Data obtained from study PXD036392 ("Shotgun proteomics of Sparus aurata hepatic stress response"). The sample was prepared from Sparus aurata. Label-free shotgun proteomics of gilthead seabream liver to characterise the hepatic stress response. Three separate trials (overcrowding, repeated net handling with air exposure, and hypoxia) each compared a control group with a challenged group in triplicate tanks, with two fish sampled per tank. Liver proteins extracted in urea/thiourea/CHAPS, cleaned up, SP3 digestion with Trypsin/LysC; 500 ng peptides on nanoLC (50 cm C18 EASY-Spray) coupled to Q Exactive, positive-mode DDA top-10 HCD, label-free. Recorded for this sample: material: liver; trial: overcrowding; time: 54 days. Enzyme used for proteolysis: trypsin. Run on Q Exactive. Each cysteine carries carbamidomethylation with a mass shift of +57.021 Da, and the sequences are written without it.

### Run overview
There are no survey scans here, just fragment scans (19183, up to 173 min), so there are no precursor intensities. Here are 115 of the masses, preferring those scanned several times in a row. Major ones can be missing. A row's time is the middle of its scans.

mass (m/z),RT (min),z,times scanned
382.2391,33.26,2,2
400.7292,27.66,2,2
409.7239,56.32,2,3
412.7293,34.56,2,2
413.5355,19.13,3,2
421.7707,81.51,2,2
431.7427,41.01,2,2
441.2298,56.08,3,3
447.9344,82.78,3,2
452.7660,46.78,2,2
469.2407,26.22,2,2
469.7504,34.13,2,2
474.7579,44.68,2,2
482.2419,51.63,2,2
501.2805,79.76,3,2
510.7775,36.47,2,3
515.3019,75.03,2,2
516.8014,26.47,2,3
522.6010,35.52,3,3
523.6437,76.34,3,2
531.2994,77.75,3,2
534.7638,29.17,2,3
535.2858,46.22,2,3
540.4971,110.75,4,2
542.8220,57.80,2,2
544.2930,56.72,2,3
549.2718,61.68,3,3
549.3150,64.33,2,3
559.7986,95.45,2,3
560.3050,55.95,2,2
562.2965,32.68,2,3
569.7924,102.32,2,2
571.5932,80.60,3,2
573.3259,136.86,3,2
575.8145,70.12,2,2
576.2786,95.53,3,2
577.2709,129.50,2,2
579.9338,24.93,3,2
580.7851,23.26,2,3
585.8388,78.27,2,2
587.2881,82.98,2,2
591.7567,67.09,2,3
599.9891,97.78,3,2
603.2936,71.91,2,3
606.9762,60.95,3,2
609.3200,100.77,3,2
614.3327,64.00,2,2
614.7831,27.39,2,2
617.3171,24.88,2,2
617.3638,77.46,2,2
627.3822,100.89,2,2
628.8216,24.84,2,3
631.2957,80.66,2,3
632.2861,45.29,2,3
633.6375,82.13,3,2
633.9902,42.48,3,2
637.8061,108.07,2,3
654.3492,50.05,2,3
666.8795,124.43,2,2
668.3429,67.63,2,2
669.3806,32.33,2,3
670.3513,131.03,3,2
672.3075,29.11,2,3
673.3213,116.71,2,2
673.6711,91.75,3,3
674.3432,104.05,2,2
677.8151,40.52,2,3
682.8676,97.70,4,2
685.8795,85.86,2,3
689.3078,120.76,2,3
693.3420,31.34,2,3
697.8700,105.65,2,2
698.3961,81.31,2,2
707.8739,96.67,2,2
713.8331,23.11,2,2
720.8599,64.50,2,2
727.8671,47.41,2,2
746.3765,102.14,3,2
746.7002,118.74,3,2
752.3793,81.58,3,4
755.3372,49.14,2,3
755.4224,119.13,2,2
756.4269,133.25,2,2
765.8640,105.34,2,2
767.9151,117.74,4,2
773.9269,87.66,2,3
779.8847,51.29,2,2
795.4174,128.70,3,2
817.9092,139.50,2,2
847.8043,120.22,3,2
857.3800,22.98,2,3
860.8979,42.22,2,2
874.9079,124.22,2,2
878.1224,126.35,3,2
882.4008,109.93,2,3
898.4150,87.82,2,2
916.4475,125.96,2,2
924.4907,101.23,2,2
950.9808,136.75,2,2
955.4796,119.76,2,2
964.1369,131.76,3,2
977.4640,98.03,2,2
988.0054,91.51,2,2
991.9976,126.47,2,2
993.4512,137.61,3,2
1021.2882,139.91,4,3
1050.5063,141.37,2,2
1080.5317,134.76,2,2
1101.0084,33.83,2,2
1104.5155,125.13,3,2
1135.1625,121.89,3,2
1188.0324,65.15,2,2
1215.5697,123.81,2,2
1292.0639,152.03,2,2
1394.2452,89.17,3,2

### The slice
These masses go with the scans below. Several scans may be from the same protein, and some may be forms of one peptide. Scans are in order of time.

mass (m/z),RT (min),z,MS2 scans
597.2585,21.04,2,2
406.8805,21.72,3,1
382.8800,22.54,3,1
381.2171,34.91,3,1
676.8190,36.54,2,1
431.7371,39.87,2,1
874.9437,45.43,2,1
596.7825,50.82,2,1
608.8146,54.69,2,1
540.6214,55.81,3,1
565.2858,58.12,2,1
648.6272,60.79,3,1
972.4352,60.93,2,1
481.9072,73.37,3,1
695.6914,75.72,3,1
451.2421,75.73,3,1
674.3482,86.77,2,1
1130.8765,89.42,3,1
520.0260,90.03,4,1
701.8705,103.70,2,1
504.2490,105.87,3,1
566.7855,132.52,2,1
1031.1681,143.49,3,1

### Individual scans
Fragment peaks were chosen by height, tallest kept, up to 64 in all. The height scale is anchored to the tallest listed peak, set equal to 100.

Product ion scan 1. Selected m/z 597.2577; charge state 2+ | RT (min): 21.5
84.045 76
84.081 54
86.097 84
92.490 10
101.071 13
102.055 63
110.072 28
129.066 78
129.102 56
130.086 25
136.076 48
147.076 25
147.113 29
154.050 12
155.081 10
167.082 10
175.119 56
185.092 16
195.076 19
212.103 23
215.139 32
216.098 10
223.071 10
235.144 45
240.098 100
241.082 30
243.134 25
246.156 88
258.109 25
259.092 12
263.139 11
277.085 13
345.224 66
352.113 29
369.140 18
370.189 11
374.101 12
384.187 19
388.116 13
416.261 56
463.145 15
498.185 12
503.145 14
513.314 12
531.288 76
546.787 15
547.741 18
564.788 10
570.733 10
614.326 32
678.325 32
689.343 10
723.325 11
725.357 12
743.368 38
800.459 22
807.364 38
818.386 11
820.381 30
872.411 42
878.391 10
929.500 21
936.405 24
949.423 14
Peaks accounted for: imm(E-18) at 84.045 | imm(Q) at 101.071 | a(1) at 102.055 | y(1) at 175.119 | b(2)-18 at 240.098 | b(2)-17 at 241.082 | y(2) at 246.156 | b(2) at 258.109 | y(3) at 345.224 | b(3)-18 at 369.140 | y(4) at 416.261 | b(4)-18 at 498.185 | y(5) at 531.288 | y(6)-64 at 614.326 | y(6) at 678.325 | y(7)-64 at 743.368 | y(7) at 807.364 | y(8)-64 at 872.411 | y(8) at 936.405
Interpretation: EQEEM[Oxidation]DAVAR
Confidence: 0.99

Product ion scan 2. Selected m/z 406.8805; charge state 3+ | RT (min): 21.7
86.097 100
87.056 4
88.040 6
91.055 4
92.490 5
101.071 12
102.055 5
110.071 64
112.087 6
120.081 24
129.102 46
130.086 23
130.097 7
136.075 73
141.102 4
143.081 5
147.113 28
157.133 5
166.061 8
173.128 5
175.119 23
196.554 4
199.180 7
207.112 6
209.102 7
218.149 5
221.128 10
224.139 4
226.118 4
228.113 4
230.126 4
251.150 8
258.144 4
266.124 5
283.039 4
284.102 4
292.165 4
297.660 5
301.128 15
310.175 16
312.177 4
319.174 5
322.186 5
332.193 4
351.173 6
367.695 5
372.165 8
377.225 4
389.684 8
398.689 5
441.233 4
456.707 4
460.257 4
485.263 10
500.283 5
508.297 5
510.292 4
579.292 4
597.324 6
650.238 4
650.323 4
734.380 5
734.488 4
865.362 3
Peaks accounted for: imm(L/I) at 86.097 | imm(H) at 110.071 | y(1)-18 at 129.102 | y(1)-17 at 130.086 | imm(Y) at 136.075 | y(1) at 147.113 | HA internal at 209.102 | IH internal at 251.150 | y(2)-18 at 292.165 | b(2) at 301.128 | y(2) at 310.175 | HAI internal at 322.186 | y(6)^2 at 367.695 | b(3) at 372.165 | b(7)-18^2 at 389.684 | b(7)^2 at 398.689 | y(4) at 510.292 | y(5) at 597.324 | y(6) at 734.380
Interpretation: YHAIHSSIYK
Confidence: 0.99

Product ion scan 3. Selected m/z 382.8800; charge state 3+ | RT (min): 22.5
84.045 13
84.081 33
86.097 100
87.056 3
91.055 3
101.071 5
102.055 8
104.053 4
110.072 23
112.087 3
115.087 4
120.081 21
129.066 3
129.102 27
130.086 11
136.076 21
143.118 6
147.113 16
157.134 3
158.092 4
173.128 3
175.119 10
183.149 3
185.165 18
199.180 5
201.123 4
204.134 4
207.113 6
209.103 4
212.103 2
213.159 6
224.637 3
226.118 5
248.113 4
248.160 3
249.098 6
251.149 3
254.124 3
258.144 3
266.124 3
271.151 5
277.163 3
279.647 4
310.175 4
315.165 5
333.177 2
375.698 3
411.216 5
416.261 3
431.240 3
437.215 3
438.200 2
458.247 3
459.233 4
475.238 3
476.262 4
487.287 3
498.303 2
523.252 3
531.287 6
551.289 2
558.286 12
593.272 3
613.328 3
Peaks accounted for: imm(E-18) at 84.045 | imm(K-17) at 84.081 | imm(L/I) at 86.097 | a(1) at 101.071 | imm(E) at 102.055 | imm(H) at 110.072 | y(1)-18 at 129.102 | y(1)-17 at 130.086 | y(1) at 147.113 | y(2) at 204.134 | PQ internal at 226.118 | b(2)-18 at 248.113 | b(2)-17 at 249.098 | b(2) at 266.124 | y(5)^2 at 279.647 | y(3)-18 at 315.165 | y(3) at 333.177 | b(4)-18 at 458.247 | b(4)-17 at 459.233 | b(4) at 476.262 | y(5) at 558.286
Interpretation: QHPILPQEGK
Confidence: 0.99

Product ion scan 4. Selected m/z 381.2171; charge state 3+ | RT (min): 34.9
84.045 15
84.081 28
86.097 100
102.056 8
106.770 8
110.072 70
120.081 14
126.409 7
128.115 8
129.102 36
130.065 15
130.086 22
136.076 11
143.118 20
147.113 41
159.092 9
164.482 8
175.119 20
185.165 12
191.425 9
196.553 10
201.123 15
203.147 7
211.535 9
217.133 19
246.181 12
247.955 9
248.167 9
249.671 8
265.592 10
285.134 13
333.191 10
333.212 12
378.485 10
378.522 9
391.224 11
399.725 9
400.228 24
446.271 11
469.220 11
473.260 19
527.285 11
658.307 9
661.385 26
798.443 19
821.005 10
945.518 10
Peaks accounted for: imm(Q-17) at 84.045 | imm(K-17) at 84.081 | imm(L/I) at 86.097 | imm(H) at 110.072 | imm(F) at 120.081 | y(1)-18 at 129.102 | y(1)-17 at 130.086 | y(1) at 147.113 | SL internal at 201.123 | y(2) at 246.181 | FH internal at 285.134 | y(3) at 333.212 | y(7)^2 at 399.725 | PFHS internal at 469.220 | y(8)^2 at 473.260 | y(6) at 661.385 | y(7) at 798.443 | y(8) at 945.518
Interpretation: VPFHSLQSVK
Confidence: 0.99

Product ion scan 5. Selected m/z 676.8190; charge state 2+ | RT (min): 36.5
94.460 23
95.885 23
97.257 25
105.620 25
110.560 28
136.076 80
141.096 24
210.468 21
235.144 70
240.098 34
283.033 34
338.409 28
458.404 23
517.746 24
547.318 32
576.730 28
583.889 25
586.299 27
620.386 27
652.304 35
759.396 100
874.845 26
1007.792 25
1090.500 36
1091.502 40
Peaks accounted for: imm(Y) at 136.076 | a(2) at 235.144 | y(5) at 547.318 | y(7) at 759.396 | y(10) at 1090.500 | y(10) 13C at 1091.502
Interpretation: VYESDPDASTLR
Confidence: 0.90

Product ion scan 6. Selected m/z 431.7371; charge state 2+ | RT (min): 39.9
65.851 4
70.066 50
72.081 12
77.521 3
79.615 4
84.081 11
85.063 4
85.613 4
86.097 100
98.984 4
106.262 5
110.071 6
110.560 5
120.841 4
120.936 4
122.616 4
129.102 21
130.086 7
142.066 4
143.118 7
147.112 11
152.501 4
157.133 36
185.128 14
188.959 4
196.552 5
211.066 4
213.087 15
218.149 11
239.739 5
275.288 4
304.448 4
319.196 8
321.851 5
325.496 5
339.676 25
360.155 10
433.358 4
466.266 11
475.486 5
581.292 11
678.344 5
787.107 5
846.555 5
Peaks accounted for: imm(P) at 70.066 | imm(K-17) at 84.081 | imm(L/I) at 86.097 | y(1)-18 at 129.102 | y(1)-17 at 130.086 | y(1) at 147.112 | a(2) at 157.133 | b(2) at 185.128 | PD internal at 213.087 | y(2) at 218.149 | y(3) at 319.196 | y(6)^2 at 339.676 | PDF internal at 360.155 | y(4) at 466.266 | y(5) at 581.292 | y(6) at 678.344
Interpretation: LAPDFTAK
Confidence: 0.99

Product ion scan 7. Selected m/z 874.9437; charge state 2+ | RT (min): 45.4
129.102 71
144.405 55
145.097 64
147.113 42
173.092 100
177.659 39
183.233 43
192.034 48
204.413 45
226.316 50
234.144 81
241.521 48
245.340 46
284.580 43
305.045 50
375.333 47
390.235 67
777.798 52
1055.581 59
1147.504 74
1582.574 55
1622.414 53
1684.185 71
Peaks accounted for: y(1)-18 at 129.102 | a(2) at 145.097 | y(1) at 147.113 | b(2) at 173.092 | y(2) at 234.144 | y(4) at 390.235 | y(10) at 1055.581 | b(11) at 1147.504
Interpretation: TAESGFTTHSQVLGVSK
Confidence: 0.90

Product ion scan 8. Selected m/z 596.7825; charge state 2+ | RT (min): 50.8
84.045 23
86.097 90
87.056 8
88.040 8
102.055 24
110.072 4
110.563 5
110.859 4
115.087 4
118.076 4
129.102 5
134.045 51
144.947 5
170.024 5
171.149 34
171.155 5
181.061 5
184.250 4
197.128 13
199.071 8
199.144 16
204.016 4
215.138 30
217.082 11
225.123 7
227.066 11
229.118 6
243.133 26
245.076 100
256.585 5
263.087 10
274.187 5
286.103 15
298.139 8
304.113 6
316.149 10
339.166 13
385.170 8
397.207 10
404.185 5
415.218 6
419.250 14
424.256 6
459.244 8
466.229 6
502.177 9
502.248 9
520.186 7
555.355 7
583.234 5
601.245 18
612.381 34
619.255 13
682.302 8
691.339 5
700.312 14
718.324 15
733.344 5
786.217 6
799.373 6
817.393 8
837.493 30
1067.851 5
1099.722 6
Peaks accounted for: imm(E-18) at 84.045 | imm(L/I) at 86.097 | imm(D) at 88.040 | imm(E) at 102.055 | y(1) at 134.045 | a(2) at 171.149 | SE-18 internal at 199.071 | b(2) at 199.144 | IE-28 internal at 215.138 | SE internal at 217.082 | IE-18 internal at 225.123 | EV internal at 229.118 | IE internal at 243.133 | y(2)-18 at 245.076 | y(2) at 263.087 | SES-18 internal at 286.103 | VSE-18 internal at 298.139 | SES internal at 304.113 | VSE internal at 316.149 | b(4)-18 at 397.207 | b(4) at 415.218 | b(5) at 502.248 | b(7)-18 at 700.312 | b(7) at 718.324 | b(8) at 817.393
Interpretation: VVSESSEVIED
Confidence: 0.99

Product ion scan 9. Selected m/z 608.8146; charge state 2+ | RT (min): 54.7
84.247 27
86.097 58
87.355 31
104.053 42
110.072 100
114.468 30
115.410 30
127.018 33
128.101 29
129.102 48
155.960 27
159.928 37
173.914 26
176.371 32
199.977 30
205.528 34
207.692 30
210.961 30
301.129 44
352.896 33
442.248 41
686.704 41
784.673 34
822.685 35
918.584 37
Peaks accounted for: none
Interpretation: not identified

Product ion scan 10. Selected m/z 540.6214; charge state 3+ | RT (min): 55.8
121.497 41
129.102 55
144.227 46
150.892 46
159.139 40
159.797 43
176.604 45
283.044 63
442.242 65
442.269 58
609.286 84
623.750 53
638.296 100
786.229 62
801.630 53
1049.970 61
Peaks accounted for: y(8)^2 at 442.242
Interpretation: KYSTGSLNSLGLHSR
Confidence: 0.60

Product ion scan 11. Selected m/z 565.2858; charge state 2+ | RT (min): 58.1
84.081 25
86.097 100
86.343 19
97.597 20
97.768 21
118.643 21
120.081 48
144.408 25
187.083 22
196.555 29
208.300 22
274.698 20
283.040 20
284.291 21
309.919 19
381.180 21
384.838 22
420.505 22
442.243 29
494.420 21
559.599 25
Peaks accounted for: imm(K-17) at 84.081 | imm(L/I) at 86.097 | y(3) at 381.180
Interpretation: MYLDILM[Oxidation]SK
Confidence: 0.55
Other possibilities: M[Oxidation]YLDILMSK (prob. 0.05)
Localization is not certain.

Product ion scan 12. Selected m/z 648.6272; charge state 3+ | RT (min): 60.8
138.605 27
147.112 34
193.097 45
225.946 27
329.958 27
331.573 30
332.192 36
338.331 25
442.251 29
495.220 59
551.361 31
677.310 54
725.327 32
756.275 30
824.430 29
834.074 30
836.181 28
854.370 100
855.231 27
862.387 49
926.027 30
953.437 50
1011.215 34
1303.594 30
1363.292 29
Peaks accounted for: y(1) at 147.112 | y(3) at 332.192 | b(4) at 495.220 | y(6) at 677.310 | b(6) at 725.327 | b(7) at 854.370 | y(8) at 862.387 | b(8) at 953.437
Interpretation: DELHMVEVEGQDTEGQK
Confidence: 0.99

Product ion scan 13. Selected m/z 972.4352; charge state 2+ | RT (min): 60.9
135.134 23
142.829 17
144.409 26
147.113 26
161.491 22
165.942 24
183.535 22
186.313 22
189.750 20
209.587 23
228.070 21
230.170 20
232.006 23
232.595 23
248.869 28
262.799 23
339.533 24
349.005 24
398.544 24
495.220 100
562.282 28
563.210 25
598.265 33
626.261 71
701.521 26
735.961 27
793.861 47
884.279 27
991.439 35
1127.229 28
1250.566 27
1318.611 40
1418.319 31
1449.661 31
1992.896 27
Peaks accounted for: y(1) at 147.113 | b(4) at 495.220 | y(5) at 562.282 | a(5) at 598.265 | b(5) at 626.261 | y(14)^2 at 793.861 | y(9) at 991.439 | y(12) at 1318.611 | y(13) at 1449.661
Interpretation: DELHMVEVEGQDTEGQK
Confidence: 0.90

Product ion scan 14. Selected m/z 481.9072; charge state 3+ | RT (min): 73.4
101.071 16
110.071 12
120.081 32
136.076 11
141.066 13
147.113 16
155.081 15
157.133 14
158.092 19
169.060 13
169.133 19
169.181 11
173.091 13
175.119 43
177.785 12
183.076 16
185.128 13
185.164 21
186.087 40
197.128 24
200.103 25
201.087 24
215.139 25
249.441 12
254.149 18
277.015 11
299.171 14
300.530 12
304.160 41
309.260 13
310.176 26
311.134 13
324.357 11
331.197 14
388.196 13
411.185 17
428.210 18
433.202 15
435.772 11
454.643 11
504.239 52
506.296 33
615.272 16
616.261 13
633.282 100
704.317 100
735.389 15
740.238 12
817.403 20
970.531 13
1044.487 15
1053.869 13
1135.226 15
Peaks accounted for: imm(Q) at 101.071 | IA-28 internal at 157.133 | a(2) at 158.092 | b(2)-17 at 169.060 | EA-28 internal at 173.091 | y(1) at 175.119 | EA-18 internal at 183.076 | IA internal at 185.128 | b(2) at 186.087 | AQ internal at 200.103 | EA internal at 201.087 | b(3) at 299.171 | y(2) at 304.160 | b(4)-17 at 411.185 | b(4) at 428.210 | y(3) at 433.202 | y(4) at 504.239 | y(5)-18 at 615.272 | y(5)-17 at 616.261 | y(5) at 633.282 | y(6) at 704.317 | y(7) at 817.403
Interpretation: ANLEAQIAEAEER
Confidence: 0.99

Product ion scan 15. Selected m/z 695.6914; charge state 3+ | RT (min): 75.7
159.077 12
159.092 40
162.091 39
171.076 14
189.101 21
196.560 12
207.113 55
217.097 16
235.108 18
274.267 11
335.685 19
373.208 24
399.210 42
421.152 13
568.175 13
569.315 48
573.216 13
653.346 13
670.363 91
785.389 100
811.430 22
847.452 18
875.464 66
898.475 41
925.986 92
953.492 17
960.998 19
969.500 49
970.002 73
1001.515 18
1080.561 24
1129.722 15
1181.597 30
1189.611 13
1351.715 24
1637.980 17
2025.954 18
Peaks accounted for: TG internal at 159.077 | imm(W) at 159.092 | a(2) at 207.113 | b(2)-18 at 217.097 | b(2) at 235.108 | y(6)^2 at 335.685 | y(3) at 399.210 | y(5) at 569.315 | y(6) at 670.363 | y(7) at 785.389 | y(14)^2 at 811.430 | y(16)^2 at 875.464 | y(8) at 898.475 | y(17)^2 at 925.986 | y(18)^2 at 969.500 | y(18)^2 13C at 970.002 | b(10) at 1001.515 | y(12) at 1351.715
Interpretation: FSTGANRPGLWIDTGIHSR
Confidence: 0.99

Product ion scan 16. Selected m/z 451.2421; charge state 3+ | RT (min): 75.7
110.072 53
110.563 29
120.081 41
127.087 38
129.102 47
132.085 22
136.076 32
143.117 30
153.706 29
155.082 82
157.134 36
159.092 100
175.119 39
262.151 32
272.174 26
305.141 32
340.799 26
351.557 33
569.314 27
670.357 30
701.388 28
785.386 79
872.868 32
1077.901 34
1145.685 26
Relative to scan 15, this peptide measures about 733.35 Da lighter. The peaks in common include that scan's y(5), y(6) and y(7).
Peaks accounted for: imm(H) at 110.072 | a(2) at 127.087 | b(2) at 155.082 | imm(W) at 159.092 | y(1) at 175.119 | y(2) at 262.151 | y(5) at 569.314 | y(6) at 670.357 | y(7) at 785.386
Interpretation: PGLWIDTGIHSR
Confidence: 0.99

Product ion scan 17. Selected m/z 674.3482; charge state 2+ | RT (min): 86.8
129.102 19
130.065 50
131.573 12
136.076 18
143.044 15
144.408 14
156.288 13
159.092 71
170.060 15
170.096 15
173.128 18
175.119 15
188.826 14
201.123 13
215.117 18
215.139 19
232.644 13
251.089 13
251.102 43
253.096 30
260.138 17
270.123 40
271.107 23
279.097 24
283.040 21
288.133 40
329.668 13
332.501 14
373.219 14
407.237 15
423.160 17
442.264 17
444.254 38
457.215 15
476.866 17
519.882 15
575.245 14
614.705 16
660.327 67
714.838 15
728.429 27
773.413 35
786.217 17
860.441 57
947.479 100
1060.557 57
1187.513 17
Peaks accounted for: imm(W) at 159.092 | IS-28 internal at 173.128 | y(1) at 175.119 | IS internal at 201.123 | TI internal at 215.139 | a(2) at 260.138 | b(2)-18 at 270.123 | b(2) at 288.133 | y(3) at 373.219 | y(4) at 444.254 | y(6) at 660.327 | y(7) at 773.413 | y(8) at 860.441 | y(9) at 947.479 | y(10) at 1060.557
Interpretation: WTISSLSEAPTR
Confidence: 0.99

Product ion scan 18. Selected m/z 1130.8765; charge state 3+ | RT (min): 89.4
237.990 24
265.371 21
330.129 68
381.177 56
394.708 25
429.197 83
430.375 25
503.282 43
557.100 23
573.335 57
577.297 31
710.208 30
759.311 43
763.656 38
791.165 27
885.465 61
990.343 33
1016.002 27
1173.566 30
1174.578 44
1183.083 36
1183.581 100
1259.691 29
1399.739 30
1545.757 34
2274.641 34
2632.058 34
Peaks accounted for: b(3) at 330.129 | PPAD internal at 381.177 | y(8)^2 at 394.708 | b(4) at 429.197 | y(5) at 503.282 | PVPPAD internal at 577.297 | b(7) at 759.311 | y(9) at 885.465 | y(12) at 1173.566 | y(25)-17^2 at 1174.578 | y(25)^2 at 1183.083 | y(25)^2 13C at 1183.581
Interpretation: [Acetyl]-SAEVENSAPVPPADPSVASPTTASNSPPTSPATSK
Confidence: 0.60

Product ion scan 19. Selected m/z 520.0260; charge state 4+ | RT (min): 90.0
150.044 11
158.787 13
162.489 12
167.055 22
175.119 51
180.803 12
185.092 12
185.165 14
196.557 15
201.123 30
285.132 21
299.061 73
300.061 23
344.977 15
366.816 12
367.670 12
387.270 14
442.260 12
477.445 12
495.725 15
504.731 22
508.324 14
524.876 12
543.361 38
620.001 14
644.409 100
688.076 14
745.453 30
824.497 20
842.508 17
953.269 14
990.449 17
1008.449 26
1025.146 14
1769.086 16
Peaks accounted for: y(1) at 175.119 | y(3) at 387.270 | b(8)-18^2 at 495.725 | b(8)^2 at 504.731 | y(5) at 543.361 | y(6) at 644.409 | y(7) at 745.453 | y(8)-18 at 824.497 | y(8) at 842.508 | b(8)-18 at 990.449 | b(8) at 1008.449
Interpretation: EHHQTFLDLNPTTGVIVR
Confidence: 0.90

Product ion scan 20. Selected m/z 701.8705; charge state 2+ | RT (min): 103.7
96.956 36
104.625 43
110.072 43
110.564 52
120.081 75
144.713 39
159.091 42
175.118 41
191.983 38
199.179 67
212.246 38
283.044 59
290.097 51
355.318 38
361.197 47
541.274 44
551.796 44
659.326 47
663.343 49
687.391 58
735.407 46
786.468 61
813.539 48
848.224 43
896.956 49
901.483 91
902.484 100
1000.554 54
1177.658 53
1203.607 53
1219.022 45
Peaks accounted for: imm(W) at 159.091 | y(1) at 175.118 | SSD internal at 290.097 | y(2) at 361.197 | y(5) at 687.391 | y(7) at 901.483 | y(7) 13C at 902.484 | y(8) at 1000.554
Interpretation: ISSDVDVNLVWR
Confidence: 0.99

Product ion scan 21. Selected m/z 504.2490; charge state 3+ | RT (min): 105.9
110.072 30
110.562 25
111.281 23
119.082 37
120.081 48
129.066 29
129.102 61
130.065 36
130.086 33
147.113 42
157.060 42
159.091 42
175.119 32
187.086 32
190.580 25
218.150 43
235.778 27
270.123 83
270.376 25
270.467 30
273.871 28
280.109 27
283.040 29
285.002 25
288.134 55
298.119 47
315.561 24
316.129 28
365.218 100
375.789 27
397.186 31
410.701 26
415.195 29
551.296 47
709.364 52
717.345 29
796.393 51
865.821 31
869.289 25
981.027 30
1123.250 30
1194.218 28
Peaks accounted for: imm(F) at 120.081 | y(1)-18 at 129.102 | y(1)-17 at 130.086 | y(1) at 147.113 | imm(W) at 159.091 | y(2) at 218.150 | a(2) at 288.134 | b(2)-18 at 298.119 | b(2) at 316.129 | y(3) at 365.218 | b(3)-18 at 397.186 | b(3) at 415.195 | y(4) at 551.296 | y(6) at 709.364 | y(7) at 796.393
Interpretation: EWVTQASGTWFAK
Confidence: 0.99

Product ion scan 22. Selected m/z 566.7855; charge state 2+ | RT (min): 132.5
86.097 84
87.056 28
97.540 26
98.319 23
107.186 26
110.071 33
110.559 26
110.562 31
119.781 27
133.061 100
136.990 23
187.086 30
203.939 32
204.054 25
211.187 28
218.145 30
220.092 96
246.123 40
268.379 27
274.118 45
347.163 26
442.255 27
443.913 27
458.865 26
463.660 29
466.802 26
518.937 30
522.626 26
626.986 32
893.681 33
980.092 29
Peaks accounted for: imm(L/I) at 86.097 | imm(N) at 87.056 | y(1) at 133.061 | y(2) at 220.092 | a(2) at 246.123 | b(2) at 274.118
Interpretation: SWIDQIVASN
Confidence: 0.90

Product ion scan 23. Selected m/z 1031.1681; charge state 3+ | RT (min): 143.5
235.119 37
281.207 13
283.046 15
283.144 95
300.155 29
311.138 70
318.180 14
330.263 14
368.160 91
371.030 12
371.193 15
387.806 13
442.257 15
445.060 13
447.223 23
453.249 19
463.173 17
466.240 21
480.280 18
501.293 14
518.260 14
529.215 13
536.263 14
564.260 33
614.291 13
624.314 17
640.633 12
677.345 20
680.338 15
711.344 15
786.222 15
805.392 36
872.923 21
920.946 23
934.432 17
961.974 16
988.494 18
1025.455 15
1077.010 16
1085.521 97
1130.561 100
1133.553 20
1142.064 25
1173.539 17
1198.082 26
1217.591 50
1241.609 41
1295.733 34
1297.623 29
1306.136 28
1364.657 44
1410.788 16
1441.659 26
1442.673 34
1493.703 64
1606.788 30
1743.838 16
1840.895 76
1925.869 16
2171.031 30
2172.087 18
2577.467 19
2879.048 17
Peaks accounted for: PH internal at 235.119 | a(2) at 283.144 | GLE internal at 300.155 | b(2) at 311.138 | FGL internal at 318.180 | b(3) at 368.160 | GLEA internal at 371.193 | FGLE internal at 447.223 | PTMPH internal at 564.260 | PHIEF internal at 624.314 | PTMPHI internal at 677.345 | PHIEFS internal at 711.344 | y(7) at 805.392 | y(16)^2 at 920.946 | y(8) at 934.432 | y(19)-17^2 at 1077.010 | y(19)^2 at 1085.521 | y(10) at 1130.561 | y(20)-17^2 at 1133.553 | y(20)^2 at 1142.064 | y(11) at 1217.591 | y(22)^2 at 1241.609 | y(23)-17^2 at 1297.623 | y(23)^2 at 1306.136 | y(12) at 1364.657 | y(13) at 1493.703 | y(14) at 1606.788 | y(15) at 1743.838 | y(16) at 1840.895
Interpretation: YFGLEAQLPTMPHIEFSPVESWNSGVR
Confidence: 0.99

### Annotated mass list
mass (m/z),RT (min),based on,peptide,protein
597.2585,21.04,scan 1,EQEEM[Oxidation]DAVAR,CPA1
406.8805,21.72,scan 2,YHAIHSSIYK,MARS1
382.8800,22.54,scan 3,QHPILPQEGK,MARS1
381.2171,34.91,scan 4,VPFHSLQSVK,CPA1
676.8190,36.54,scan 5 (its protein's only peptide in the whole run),VYESDPDASTLR,DQX1 (rests on one peptide)
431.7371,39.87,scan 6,LAPDFTAK,PRDX1
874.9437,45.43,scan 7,TAESGFTTHSQVLGVSK,MTTP
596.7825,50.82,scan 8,VVSESSEVIED,Cytoskeletal type II keratin 8 (A0A1S6JYS2)
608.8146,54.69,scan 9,unknown,-
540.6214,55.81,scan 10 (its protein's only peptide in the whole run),KYSTGSLNSLGLHSR (uncertain),"Pleckstrin homology-like domain, family B, member 2b (A0A671TP06), if the peptide is right (rests on one peptide)"
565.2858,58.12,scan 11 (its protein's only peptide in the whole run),MYLDILM[Oxidation]SK (uncertain),"ICE2, if the peptide is right (rests on one peptide)"
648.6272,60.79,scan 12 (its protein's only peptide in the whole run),DELHMVEVEGQDTEGQK,npm1a (rests on one peptide)
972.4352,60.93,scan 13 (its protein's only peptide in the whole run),DELHMVEVEGQDTEGQK,npm1a (rests on one peptide)
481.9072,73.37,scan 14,ANLEAQIAEAEER,Cytoskeletal type II keratin 8 (A0A1S6JYS2)
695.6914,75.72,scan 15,FSTGANRPGLWIDTGIHSR,CPA1
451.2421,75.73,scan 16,PGLWIDTGIHSR,CPA1
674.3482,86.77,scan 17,WTISSLSEAPTR,MICOS13
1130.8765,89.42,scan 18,[Acetyl]-SAEVENSAPVPPADPSVASPTTASNSPPTSPATSK (uncertain),"DAB2, if the peptide is right"
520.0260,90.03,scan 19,EHHQTFLDLNPTTGVIVR,Lysosome membrane protein 2-like (A0A671V3F1)
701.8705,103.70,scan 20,ISSDVDVNLVWR,MTTP
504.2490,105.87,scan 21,EWVTQASGTWFAK,CPA1
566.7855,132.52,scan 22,SWIDQIVASN,CHTRI
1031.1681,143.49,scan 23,YFGLEAQLPTMPHIEFSPVESWNSGVR,MICOS13

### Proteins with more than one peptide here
- Scans 1, 4, 15, 16 and 21: 5 peptides of Carboxypeptidase A1 (CPA1, A0A671V097). These scans cover residues 79-88, 112-121 and 176-207 of its 432 residues.
- Scans 2 and 3: 2 peptides of Methionine--tRNA ligase, cytoplasmic (MARS1, A0A671Y775). These scans cover residues 256-265 and 338-347 of its 931 residues.
- Scans 7 and 20: 2 peptides of Microsomal triglyceride transfer protein (MTTP, A0A671WSY9). These scans cover residues 65-76 and 202-218 of its 893 residues.
- Scans 8 and 14: 2 peptides of Cytoskeletal type II keratin 8 (A0A1S6JYS2). These scans cover residues 359-371 and 530-540 of its 540 residues.
- Scans 17 and 23: 2 peptides of MICOS complex subunit MIC13 (MICOS13, A0A671UK16). These scans cover residues 58-96 of its 113 residues.